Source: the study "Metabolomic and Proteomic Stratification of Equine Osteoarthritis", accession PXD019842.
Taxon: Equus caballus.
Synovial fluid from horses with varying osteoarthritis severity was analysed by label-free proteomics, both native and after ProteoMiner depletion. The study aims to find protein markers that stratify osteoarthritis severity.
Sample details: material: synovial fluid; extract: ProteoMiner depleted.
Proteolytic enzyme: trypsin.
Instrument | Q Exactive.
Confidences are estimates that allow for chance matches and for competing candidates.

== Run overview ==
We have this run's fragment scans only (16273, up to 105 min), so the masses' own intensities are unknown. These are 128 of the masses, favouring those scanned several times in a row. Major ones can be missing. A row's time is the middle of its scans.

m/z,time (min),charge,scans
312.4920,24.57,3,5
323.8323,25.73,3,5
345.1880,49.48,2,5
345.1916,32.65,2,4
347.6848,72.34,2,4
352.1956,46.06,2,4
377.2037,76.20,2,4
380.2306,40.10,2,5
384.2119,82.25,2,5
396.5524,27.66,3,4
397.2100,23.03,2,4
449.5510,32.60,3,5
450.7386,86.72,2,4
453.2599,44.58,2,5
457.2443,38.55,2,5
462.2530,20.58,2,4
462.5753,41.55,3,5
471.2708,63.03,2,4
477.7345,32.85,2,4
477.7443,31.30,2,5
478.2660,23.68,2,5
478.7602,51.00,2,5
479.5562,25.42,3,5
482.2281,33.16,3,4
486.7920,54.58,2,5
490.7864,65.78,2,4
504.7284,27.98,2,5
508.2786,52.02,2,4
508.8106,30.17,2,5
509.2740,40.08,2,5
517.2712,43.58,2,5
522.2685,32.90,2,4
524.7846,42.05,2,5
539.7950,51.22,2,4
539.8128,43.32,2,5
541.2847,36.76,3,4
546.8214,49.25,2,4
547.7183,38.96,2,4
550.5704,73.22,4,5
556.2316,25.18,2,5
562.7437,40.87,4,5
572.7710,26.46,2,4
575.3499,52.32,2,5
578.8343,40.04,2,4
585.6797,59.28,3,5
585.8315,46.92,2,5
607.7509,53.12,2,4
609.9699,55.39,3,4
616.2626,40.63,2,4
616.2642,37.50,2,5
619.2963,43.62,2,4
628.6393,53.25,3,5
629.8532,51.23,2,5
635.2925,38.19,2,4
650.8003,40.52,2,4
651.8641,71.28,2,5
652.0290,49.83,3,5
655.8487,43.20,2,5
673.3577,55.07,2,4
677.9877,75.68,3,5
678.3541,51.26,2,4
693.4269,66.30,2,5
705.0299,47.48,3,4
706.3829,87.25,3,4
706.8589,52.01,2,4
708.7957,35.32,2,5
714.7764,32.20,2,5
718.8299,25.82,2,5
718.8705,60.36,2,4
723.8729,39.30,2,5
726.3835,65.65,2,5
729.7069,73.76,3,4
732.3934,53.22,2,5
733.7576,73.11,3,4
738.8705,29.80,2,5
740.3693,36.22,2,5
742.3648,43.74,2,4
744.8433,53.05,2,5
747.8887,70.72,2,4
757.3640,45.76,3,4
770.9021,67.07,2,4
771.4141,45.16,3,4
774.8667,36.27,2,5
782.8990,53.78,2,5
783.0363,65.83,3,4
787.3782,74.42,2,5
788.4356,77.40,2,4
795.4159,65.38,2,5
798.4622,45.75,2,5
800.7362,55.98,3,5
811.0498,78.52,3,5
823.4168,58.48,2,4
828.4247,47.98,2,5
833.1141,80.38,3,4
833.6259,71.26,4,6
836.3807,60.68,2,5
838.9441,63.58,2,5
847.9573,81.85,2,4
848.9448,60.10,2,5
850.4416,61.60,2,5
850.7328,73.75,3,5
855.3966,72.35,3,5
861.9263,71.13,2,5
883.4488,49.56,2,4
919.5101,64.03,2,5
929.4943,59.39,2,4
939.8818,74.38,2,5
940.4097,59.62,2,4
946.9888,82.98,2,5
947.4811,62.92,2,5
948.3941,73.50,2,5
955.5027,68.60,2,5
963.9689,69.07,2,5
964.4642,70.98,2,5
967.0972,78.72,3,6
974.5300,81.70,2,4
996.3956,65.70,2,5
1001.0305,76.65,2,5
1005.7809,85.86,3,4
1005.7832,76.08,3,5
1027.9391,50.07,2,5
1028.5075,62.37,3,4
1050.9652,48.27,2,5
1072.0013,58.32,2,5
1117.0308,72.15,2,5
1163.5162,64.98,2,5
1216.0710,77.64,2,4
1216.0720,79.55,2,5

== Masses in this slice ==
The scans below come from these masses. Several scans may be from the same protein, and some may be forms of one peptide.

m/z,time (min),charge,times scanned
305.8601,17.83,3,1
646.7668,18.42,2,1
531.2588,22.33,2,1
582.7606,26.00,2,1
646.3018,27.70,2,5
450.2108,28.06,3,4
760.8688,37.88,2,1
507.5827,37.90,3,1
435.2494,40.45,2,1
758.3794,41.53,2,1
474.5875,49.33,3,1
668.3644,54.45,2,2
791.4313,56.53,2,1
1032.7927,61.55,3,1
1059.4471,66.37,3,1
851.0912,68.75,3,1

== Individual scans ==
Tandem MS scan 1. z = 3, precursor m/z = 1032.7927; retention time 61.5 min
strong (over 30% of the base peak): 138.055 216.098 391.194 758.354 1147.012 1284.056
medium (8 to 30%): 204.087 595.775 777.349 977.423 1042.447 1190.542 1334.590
Matches:
1. TNTNVNC[Carbamidomethyl]PIEC[Carbamidomethyl]FMPLDVQADRDDSRE	90%
Annotated peaks:
391.194: y3
777.349: y6
1190.542: y10
595.775: y10++
758.354: y13++
977.423: y16++
1147.012: y19++
1284.056: y21++
216.098: b2

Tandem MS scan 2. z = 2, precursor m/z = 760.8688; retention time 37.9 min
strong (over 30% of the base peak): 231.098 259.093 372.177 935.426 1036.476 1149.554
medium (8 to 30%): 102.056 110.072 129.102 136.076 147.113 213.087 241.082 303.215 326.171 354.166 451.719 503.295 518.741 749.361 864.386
Matches:
1. EEILTADMDAERK	99%
Annotated peaks:
147.113: y1
303.215: y2
503.295: y4
749.361: y6
864.386: y7
935.426: y8
1036.476: y9
518.741: y9++
1149.554: y10
259.093: b2
372.177: b3
129.102: y1-H2O
241.082: b2-H2O
354.166: b3-H2O
102.056: a1
231.098: a2

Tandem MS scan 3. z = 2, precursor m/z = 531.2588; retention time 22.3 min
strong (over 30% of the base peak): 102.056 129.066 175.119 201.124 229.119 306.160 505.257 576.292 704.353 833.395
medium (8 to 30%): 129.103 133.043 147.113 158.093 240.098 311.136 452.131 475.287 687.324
Matches:
1. VEEQAAQMR	99%
Annotated peaks:
175.119: y1
306.160: y2
505.257: y4
576.292: y5
704.353: y6
833.395: y7
229.119: b2
158.093: y1-NH3
687.324: y6-NH3
201.124: a2
102.056: immonium E

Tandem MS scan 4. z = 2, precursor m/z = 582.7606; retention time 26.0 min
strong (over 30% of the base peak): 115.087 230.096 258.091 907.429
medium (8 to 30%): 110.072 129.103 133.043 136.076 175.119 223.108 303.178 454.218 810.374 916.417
Matches:
1. PC[Carbamidomethyl]PGSAYEQR	85%
2. none of these	15%
Annotated peaks:
175.119: y1
303.178: y2
810.374: y7
907.429: y8
454.218: y8++
258.091: b2
230.096: a2
133.043: immonium C(cam)
136.076: immonium Y

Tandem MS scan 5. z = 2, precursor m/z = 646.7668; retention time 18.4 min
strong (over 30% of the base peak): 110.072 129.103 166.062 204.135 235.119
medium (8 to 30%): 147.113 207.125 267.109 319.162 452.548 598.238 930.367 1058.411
Matches:
1. PHEATC[Carbamidomethyl]YDDGK	99%
Annotated peaks:
147.113: y1
204.135: y2
319.162: y3
1058.411: y9
598.238: y10++
235.119: b2
129.103: y1-H2O
207.125: a2
267.109: internal HE
110.072: immonium H

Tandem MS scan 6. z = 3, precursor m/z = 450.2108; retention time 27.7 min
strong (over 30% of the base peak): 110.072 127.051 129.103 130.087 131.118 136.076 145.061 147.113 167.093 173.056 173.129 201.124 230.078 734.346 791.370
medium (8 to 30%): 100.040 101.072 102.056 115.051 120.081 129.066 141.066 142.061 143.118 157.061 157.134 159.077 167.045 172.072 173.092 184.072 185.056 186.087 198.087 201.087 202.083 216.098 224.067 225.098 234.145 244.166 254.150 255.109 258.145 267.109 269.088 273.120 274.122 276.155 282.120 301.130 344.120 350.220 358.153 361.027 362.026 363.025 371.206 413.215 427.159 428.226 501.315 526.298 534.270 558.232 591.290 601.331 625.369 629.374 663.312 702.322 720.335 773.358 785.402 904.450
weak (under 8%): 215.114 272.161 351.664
Matches:
1. DGGGASLAEYH[Carbamidomethyl]SK	65%
2. DGGGASLAE[Carbamidomethyl]YHSK	5%
3. none of these	30%
Localization is not certain.
Annotated peaks (top candidate):
147.113: y1
234.145: y2
428.226: y3
591.290: y4
720.335: y5
791.370: y6
904.450: y7
173.056: b2
230.078: b3
129.103: y1-H2O
130.087: y1-NH3
702.322: y5-H2O
351.664: y5-H2O++
773.358: y6-H2O
269.088: b4-H2O
427.159: b6-H2O
145.061: a2
202.083: a3
172.072: internal GGG
186.087: internal GGA
198.087: internal GAS-H2O
216.098: internal GAS
254.150: internal ASL-H2O
272.161: internal ASL
273.120: internal GGAS
558.232: internal AEYH[Carbamidomethyl]
102.056: immonium E
110.072: immonium H
136.076: immonium Y

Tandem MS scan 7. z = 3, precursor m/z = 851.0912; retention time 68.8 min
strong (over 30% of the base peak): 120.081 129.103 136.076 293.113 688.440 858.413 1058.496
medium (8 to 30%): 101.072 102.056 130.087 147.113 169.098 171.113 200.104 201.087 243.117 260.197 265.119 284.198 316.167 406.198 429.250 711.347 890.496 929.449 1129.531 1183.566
Matches:
1. VREYYFAEAQAADFSDPAFILK	90%
Annotated peaks:
147.113: y1
260.197: y2
688.440: y6
890.496: y8
711.347: b5
858.413: b6
929.449: b7
1058.496: b8
1129.531: b9
129.103: y1-H2O
130.087: y1-NH3
169.098: internal PA
200.104: internal AQ
201.087: internal AE
265.119: internal EY-CO
293.113: internal EY
316.167: internal PAF
429.250: internal PAFI
101.072: immonium Q
102.056: immonium E
120.081: immonium F
136.076: immonium Y

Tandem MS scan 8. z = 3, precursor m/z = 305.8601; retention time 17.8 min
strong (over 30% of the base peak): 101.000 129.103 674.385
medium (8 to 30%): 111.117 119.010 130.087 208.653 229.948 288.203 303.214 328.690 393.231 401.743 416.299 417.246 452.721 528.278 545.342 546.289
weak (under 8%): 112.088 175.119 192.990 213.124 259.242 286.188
Matches:
1. LKEEIRK	90%
Annotated peaks:
303.214: y2
416.299: y3
208.653: y3++
545.342: y4
674.385: y5
401.743: y6++
129.103: y1-H2O
130.087: y1-NH3
286.188: y2-NH3
328.690: y5-H2O++
393.231: y6-NH3++
528.278: internal EEIR
112.088: immonium R-NH3

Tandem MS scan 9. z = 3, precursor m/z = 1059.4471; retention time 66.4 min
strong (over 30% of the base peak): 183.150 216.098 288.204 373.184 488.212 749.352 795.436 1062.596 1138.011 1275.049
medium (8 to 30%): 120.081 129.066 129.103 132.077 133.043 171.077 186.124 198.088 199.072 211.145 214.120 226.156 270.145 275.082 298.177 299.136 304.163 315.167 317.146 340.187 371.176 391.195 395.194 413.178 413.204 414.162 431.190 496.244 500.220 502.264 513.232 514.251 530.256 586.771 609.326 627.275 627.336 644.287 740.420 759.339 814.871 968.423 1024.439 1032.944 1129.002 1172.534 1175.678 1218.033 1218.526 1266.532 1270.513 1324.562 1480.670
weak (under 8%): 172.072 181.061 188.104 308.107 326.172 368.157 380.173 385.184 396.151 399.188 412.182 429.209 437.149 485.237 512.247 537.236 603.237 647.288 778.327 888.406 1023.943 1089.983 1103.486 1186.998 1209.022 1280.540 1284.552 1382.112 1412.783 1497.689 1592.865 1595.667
Relative to scan 1, this peptide measures about 79.96 Da heavier. The peaks in common include scan 1's b2. Shifted by that mass, divided by the ion's charge: scan 1's y10 to 1270.513, y19++ to 1186.998.
Matches:
1. TNTNVNC[Carbamidomethyl]PIEC[Carbamidomethyl]FMPLDVQADRDDS[Phospho]RE	95%
Annotated peaks:
304.163: y2
1270.513: y10
1595.667: y13
1186.998: y19++
216.098: b2
317.146: b3
431.190: b4
530.256: b5
373.184: y3-H3PO4
488.212: y4-H3PO4
603.237: y5-H3PO4
759.339: y6-H3PO4
380.173: y6-H3PO4++
537.236: y9-H3PO4++
1172.534: y10-H3PO4
586.771: y10-H3PO4++
644.287: y11-H3PO4++
1497.689: y13-H3PO4
749.352: y13-H3PO4++
814.871: y14-H3PO4++
888.406: y15-H3PO4++
968.423: y16-H3PO4++
1032.944: y17-H3PO4++
1138.011: y19-H3PO4++
1218.033: y20-H3PO4++
1275.049: y21-H3PO4++
198.088: b2-H2O
199.072: b2-NH3
299.136: b3-H2O
413.178: b4-H2O
414.162: b4-NH3
512.247: b5-H2O
513.232: b5-NH3
627.275: b6-NH3
188.104: a2
502.264: a5
183.150: internal PI-CO
186.124: internal NV-CO
211.145: internal PI
214.120: internal NV
275.082: internal NC[Carbamidomethyl]
308.107: internal C[Carbamidomethyl]F
315.167: internal TNV
326.172: internal PLD
340.187: internal PIE
371.176: internal C[Carbamidomethyl]PI
429.209: internal NTNV
437.149: internal EC[Carbamidomethyl]F
500.220: internal C[Carbamidomethyl]PIE
647.288: internal PIEC[Carbamidomethyl]F
778.327: internal PIEC[Carbamidomethyl]FM
120.081: immonium F
133.043: immonium C(cam)
1218.526: y20-H3PO4++ isotope

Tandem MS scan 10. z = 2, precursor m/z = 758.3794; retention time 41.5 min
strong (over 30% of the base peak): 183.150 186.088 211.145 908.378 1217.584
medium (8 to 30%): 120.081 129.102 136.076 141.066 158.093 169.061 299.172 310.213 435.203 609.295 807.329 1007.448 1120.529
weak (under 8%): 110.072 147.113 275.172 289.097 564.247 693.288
Matches:
1. ANLPLVTNEEC[Carbamidomethyl]QK	99%
Annotated peaks:
147.113: y1
275.172: y2
435.203: y3
564.247: y4
693.288: y5
807.329: y6
908.378: y7
1007.448: y8
1120.529: y9
1217.584: y10
609.295: y10++
186.088: b2
299.172: b3
129.102: y1-H2O
169.061: b2-NH3
158.093: a2
183.150: internal LP-CO
211.145: internal LP
289.097: internal C[Carbamidomethyl]Q
310.213: internal PLV

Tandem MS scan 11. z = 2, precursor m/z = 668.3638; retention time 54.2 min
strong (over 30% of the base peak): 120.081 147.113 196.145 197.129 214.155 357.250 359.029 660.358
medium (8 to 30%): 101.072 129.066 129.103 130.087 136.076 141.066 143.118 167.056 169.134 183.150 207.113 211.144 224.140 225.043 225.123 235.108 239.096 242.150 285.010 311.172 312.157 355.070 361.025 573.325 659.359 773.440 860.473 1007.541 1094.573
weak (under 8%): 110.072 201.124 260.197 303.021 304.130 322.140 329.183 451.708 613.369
Matches:
1. QLSFSLSSEPIK	99%
Annotated peaks:
147.113: y1
260.197: y2
357.250: y3
573.325: y5
660.358: y6
773.440: y7
860.473: y8
1007.541: y9
1094.573: y10
242.150: b2
329.183: b3
129.103: y1-H2O
130.087: y1-NH3
224.140: b2-H2O
225.123: b2-NH3
311.172: b3-H2O
312.157: b3-NH3
101.072: a1
214.155: a2
659.359: precursor-H2O++
183.150: internal PI-CO
201.124: internal LS
207.113: internal SF-CO
211.144: internal PI
235.108: internal SF
304.130: internal SFS-H2O
322.140: internal SFS
120.081: immonium F

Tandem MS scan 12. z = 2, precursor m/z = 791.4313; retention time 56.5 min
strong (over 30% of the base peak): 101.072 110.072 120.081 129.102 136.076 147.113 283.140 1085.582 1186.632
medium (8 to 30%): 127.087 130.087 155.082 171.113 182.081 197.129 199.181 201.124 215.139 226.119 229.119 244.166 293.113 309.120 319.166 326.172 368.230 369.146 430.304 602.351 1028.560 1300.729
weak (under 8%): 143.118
Matches:
1. GPQITGPSLEGDLGLK	99%
Annotated peaks:
147.113: y1
430.304: y4
602.351: y6
1028.560: y10
1085.582: y11
1186.632: y12
155.082: b2
283.140: b3
129.102: y1-H2O
130.087: y1-NH3
127.087: a2
101.072: immonium Q

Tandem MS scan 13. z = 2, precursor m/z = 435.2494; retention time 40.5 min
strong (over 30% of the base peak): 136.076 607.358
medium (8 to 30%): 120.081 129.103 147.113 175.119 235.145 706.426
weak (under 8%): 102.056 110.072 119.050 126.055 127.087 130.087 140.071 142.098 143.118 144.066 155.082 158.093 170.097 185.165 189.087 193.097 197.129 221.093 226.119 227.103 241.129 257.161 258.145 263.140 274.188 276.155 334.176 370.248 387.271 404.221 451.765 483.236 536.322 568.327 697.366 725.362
Matches:
1. YVGYLVR	99%
Annotated peaks:
175.119: y1
274.188: y2
387.271: y3
607.358: y5
706.426: y6
263.140: b2
158.093: y1-NH3
257.161: y2-NH3
370.248: y3-NH3
235.145: a2
193.097: internal GY-CO
221.093: internal GY
334.176: internal GYL
136.076: immonium Y

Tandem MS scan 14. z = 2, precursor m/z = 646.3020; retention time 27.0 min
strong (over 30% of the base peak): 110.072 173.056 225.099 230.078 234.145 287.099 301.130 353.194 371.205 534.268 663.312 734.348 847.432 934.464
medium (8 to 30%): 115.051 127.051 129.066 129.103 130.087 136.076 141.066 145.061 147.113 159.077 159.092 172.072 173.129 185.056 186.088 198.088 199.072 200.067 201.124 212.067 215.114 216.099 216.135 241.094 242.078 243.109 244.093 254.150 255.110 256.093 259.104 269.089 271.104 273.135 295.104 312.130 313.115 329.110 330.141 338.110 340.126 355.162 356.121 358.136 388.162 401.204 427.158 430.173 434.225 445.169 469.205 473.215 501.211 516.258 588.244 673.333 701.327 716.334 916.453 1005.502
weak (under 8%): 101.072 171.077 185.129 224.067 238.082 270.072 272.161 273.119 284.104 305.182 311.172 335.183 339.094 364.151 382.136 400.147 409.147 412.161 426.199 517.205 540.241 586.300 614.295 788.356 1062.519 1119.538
Matches:
1. DGGGASLAEYHSK	99%
Annotated peaks:
147.113: y1
234.145: y2
371.205: y3
534.268: y4
663.312: y5
734.348: y6
847.432: y7
934.464: y8
1005.502: y9
1062.519: y10
1119.538: y11
173.056: b2
230.078: b3
287.099: b4
358.136: b5
445.169: b6
129.103: y1-H2O
130.087: y1-NH3
216.135: y2-H2O
353.194: y3-H2O
516.258: y4-H2O
716.334: y6-H2O
916.453: y8-H2O
212.067: b3-H2O
269.089: b4-H2O
340.126: b5-H2O
427.158: b6-H2O
540.241: b7-H2O
145.061: a2
259.104: a4
330.141: a5
101.072: internal GA-CO
115.051: internal GG
129.066: internal GA
141.066: internal AS-H2O
159.077: internal AS
172.072: internal GGG
173.129: internal SL-CO
185.129: internal LA
186.088: internal GGA
198.088: internal GAS-H2O
201.124: internal SL
216.099: internal GAS
225.099: internal HS
243.109: internal GGGA
254.150: internal ASL-H2O
272.161: internal ASL
273.119: internal GGAS
273.135: internal YH-CO
301.130: internal YH
364.151: internal AEY
388.162: internal YHS
401.204: internal SLAE
412.161: internal EYH-H2O
430.173: internal EYH
501.211: internal AEYH
517.205: internal EYHS
110.072: immonium H
136.076: immonium Y

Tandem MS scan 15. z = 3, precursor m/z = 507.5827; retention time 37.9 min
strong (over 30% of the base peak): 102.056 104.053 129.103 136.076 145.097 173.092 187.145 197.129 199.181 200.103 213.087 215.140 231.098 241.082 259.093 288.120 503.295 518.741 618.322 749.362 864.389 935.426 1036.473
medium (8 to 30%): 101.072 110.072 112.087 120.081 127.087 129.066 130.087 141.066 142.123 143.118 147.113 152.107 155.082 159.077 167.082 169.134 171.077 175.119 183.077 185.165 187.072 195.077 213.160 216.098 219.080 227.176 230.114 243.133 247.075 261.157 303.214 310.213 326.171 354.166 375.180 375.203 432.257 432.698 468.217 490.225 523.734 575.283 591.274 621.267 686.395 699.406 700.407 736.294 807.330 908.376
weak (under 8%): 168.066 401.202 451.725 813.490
Same neutral mass as scan 2, in a different charge state and at about the same time. Shared peaks include scan 2's y1, y2, y4, y6, y7, y8, y9 and y9++.
Matches:
1. EEILTADMDAERK	99%
Annotated peaks:
147.113: y1
303.214: y2
432.257: y3
503.295: y4
618.322: y5
749.362: y6
375.180: y6++
864.389: y7
432.698: y7++
935.426: y8
468.217: y8++
1036.473: y9
518.741: y9++
575.283: y10++
259.093: b2
129.103: y1-H2O
130.087: y1-NH3
241.082: b2-H2O
354.166: b3-H2O
102.056: a1
231.098: a2
145.097: internal TA-CO
155.082: internal TA-H2O
159.077: internal AD-CO
173.092: internal TA
187.072: internal AD
187.145: internal LT-CO
197.129: internal LT-H2O
199.181: internal IL-CO
215.140: internal LT
219.080: internal DM-CO
227.176: internal IL
243.133: internal EI
247.075: internal DM
288.120: internal TAD
401.202: internal LTAD
104.053: immonium M
112.087: immonium R-NH3

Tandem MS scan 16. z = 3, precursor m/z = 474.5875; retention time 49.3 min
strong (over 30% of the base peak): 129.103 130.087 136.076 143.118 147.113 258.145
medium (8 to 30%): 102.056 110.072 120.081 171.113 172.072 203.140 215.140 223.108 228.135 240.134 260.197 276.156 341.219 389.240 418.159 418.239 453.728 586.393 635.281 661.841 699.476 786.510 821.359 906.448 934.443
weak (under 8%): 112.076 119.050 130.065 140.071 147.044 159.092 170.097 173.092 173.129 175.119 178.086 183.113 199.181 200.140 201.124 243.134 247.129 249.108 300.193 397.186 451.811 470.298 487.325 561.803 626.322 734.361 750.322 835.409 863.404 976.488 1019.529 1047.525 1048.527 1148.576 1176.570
Matches:
1. VAEYRDWILEK	99%
Annotated peaks:
147.113: y1
276.156: y2
389.240: y3
561.803: y8++
626.322: y9++
661.841: y10++
171.113: b2
129.103: y1-H2O
130.087: y1-NH3
258.145: y2-H2O
143.118: a2
102.056: immonium E
136.076: immonium Y
159.092: immonium W

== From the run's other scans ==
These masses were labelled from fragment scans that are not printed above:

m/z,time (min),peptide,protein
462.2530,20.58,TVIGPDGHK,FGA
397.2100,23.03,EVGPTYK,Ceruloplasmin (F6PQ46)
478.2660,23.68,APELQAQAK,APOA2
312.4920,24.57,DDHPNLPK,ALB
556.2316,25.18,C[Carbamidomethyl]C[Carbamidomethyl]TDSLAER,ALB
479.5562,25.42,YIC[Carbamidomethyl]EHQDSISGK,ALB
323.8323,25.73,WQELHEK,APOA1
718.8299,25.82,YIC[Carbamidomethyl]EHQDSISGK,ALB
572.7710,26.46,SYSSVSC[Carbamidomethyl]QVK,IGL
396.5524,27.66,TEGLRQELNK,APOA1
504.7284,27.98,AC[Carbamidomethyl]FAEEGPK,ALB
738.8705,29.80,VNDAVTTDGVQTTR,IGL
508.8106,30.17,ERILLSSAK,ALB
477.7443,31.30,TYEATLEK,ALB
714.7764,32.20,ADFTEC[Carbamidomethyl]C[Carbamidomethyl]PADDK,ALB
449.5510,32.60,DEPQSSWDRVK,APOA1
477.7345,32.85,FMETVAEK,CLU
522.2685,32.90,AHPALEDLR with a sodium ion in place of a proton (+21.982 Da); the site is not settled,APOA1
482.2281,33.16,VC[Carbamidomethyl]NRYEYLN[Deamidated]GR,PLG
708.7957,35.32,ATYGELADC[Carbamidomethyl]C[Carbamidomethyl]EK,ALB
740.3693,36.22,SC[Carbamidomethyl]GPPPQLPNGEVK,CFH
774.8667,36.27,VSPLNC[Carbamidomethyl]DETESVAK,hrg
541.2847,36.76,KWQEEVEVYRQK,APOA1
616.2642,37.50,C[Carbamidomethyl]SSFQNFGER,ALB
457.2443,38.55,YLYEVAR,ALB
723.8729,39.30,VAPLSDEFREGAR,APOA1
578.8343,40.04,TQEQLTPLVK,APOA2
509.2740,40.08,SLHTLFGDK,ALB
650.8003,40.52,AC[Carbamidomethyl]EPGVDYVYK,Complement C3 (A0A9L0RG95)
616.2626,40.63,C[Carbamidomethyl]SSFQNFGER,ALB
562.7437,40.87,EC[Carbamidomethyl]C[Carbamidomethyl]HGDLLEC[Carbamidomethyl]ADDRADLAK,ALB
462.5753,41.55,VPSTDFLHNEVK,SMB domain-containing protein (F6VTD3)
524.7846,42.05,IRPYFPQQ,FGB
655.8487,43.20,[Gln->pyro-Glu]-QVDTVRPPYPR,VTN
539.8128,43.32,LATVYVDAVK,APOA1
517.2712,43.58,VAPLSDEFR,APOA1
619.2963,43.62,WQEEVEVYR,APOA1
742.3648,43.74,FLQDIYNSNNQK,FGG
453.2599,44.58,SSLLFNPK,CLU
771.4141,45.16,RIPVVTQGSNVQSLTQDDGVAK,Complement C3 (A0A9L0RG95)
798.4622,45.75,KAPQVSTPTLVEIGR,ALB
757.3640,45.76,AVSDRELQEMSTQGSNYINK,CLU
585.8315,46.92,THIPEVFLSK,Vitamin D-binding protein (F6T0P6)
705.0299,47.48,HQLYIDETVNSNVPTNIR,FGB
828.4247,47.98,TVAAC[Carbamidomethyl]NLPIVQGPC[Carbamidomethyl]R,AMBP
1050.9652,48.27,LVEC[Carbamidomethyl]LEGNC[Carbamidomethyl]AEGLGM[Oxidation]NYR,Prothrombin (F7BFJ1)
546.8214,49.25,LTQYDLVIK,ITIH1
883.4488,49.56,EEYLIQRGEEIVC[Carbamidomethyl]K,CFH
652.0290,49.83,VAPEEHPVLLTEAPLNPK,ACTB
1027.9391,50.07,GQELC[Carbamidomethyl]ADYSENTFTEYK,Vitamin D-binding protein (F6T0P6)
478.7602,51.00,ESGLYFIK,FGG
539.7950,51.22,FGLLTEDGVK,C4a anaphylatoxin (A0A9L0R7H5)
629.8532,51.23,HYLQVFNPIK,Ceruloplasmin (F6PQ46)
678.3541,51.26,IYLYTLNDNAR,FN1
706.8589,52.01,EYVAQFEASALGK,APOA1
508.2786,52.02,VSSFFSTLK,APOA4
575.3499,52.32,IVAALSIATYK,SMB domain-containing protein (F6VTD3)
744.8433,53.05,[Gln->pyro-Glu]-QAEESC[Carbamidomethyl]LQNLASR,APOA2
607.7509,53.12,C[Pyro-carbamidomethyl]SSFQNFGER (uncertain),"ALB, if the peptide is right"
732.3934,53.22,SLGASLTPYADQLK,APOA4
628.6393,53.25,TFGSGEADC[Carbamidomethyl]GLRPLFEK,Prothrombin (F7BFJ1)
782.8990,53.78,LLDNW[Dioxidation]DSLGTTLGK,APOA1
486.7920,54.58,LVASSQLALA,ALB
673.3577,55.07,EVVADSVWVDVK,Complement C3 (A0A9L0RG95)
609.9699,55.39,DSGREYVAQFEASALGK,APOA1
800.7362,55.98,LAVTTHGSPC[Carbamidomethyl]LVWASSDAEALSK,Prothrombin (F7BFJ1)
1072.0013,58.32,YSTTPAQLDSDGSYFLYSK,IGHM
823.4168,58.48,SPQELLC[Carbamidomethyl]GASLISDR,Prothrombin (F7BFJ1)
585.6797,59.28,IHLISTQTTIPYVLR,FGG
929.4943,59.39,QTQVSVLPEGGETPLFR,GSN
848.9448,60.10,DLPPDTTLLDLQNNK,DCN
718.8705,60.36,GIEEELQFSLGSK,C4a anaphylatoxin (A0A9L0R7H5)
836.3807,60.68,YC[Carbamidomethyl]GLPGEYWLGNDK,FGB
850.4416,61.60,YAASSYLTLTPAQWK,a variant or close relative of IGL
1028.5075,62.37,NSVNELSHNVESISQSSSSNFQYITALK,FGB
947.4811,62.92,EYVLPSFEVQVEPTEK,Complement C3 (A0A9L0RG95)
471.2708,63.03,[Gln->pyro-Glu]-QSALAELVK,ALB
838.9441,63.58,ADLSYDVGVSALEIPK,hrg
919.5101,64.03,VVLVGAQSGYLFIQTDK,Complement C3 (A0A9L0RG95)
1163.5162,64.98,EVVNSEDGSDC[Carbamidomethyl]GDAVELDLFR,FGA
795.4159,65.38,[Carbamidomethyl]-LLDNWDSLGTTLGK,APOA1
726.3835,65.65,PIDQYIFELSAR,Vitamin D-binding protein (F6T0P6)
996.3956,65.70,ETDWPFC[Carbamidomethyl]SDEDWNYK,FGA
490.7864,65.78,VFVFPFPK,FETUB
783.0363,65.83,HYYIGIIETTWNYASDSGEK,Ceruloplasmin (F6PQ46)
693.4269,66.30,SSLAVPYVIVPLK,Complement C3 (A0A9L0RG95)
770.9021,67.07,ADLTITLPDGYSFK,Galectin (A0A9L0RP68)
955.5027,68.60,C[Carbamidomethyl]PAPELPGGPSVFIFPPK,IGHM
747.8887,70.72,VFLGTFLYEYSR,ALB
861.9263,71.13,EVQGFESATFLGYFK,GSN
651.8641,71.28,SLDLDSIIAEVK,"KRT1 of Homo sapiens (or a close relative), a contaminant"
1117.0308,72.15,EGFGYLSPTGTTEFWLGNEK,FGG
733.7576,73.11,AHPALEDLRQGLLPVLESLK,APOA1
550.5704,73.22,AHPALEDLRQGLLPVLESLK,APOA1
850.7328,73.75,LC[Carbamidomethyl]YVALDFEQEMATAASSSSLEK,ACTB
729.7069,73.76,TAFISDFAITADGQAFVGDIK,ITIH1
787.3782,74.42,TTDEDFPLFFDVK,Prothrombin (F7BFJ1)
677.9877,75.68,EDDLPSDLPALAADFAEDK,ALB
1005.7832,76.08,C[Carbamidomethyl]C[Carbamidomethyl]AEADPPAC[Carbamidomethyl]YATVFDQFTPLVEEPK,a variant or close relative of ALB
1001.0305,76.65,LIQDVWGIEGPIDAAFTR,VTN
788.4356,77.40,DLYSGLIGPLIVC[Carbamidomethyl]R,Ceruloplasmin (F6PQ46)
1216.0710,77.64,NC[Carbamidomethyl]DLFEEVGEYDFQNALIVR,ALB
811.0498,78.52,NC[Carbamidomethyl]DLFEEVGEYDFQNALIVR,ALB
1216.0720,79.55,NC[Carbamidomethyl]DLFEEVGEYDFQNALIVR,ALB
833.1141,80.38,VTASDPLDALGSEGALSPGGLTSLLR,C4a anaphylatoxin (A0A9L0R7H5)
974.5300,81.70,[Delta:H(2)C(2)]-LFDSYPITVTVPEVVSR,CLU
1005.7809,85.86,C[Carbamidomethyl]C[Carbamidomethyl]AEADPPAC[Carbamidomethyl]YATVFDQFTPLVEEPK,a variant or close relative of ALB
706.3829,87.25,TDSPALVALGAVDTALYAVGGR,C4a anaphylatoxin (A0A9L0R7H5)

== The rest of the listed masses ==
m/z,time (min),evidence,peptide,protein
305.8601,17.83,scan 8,LKEEIRK,-
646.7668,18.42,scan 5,PHEATC[Carbamidomethyl]YDDGK,FN1
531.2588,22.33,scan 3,VEEQAAQMR,APOE
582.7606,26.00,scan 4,PC[Carbamidomethyl]PGSAYEQR,CFP
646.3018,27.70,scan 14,DGGGASLAEYHSK,APOA1
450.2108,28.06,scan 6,DGGGASLAEYH[Carbamidomethyl]SK (uncertain),"APOA1, if the peptide is right"
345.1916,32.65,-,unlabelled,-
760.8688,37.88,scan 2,EEILTADMDAERK,CFI
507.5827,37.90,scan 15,EEILTADMDAERK,CFI
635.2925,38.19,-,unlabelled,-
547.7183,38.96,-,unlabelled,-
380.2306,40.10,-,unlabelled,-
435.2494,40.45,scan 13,YVGYLVR,COL6A3
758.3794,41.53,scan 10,ANLPLVTNEEC[Carbamidomethyl]QK,KLKB1
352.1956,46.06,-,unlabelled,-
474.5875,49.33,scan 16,VAEYRDWILEK,KLKB1
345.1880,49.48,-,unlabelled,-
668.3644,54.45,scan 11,QLSFSLSSEPIK,A2M
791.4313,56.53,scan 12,GPQITGPSLEGDLGLK,AHNAK
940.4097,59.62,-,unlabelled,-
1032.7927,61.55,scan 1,TNTNVNC[Carbamidomethyl]PIEC[Carbamidomethyl]FMPLDVQADRDDSRE,FN1
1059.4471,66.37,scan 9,TNTNVNC[Carbamidomethyl]PIEC[Carbamidomethyl]FMPLDVQADRDDS[Phospho]RE,FN1
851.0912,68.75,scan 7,VREYYFAEAQAADFSDPAFILK,SERPIND1
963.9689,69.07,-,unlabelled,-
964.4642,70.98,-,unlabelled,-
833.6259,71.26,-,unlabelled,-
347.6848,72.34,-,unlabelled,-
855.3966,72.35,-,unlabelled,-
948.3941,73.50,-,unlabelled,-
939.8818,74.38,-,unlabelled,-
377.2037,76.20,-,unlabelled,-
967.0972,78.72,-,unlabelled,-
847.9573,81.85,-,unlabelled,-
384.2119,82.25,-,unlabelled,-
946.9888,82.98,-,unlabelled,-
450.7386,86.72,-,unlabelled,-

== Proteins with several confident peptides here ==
- Scans 1, 5 and 9: 2 peptides of Fibronectin (FN1, Q28377). These scans cover residues 2381-2391 and 2452-2477 of its 2477 residues.
- Scans 10 and 16: 2 peptides of Kallikrein B1 (KLKB1, A0A9L0S4R5). These scans cover residues 538-550 and 614-624 of its 637 residues.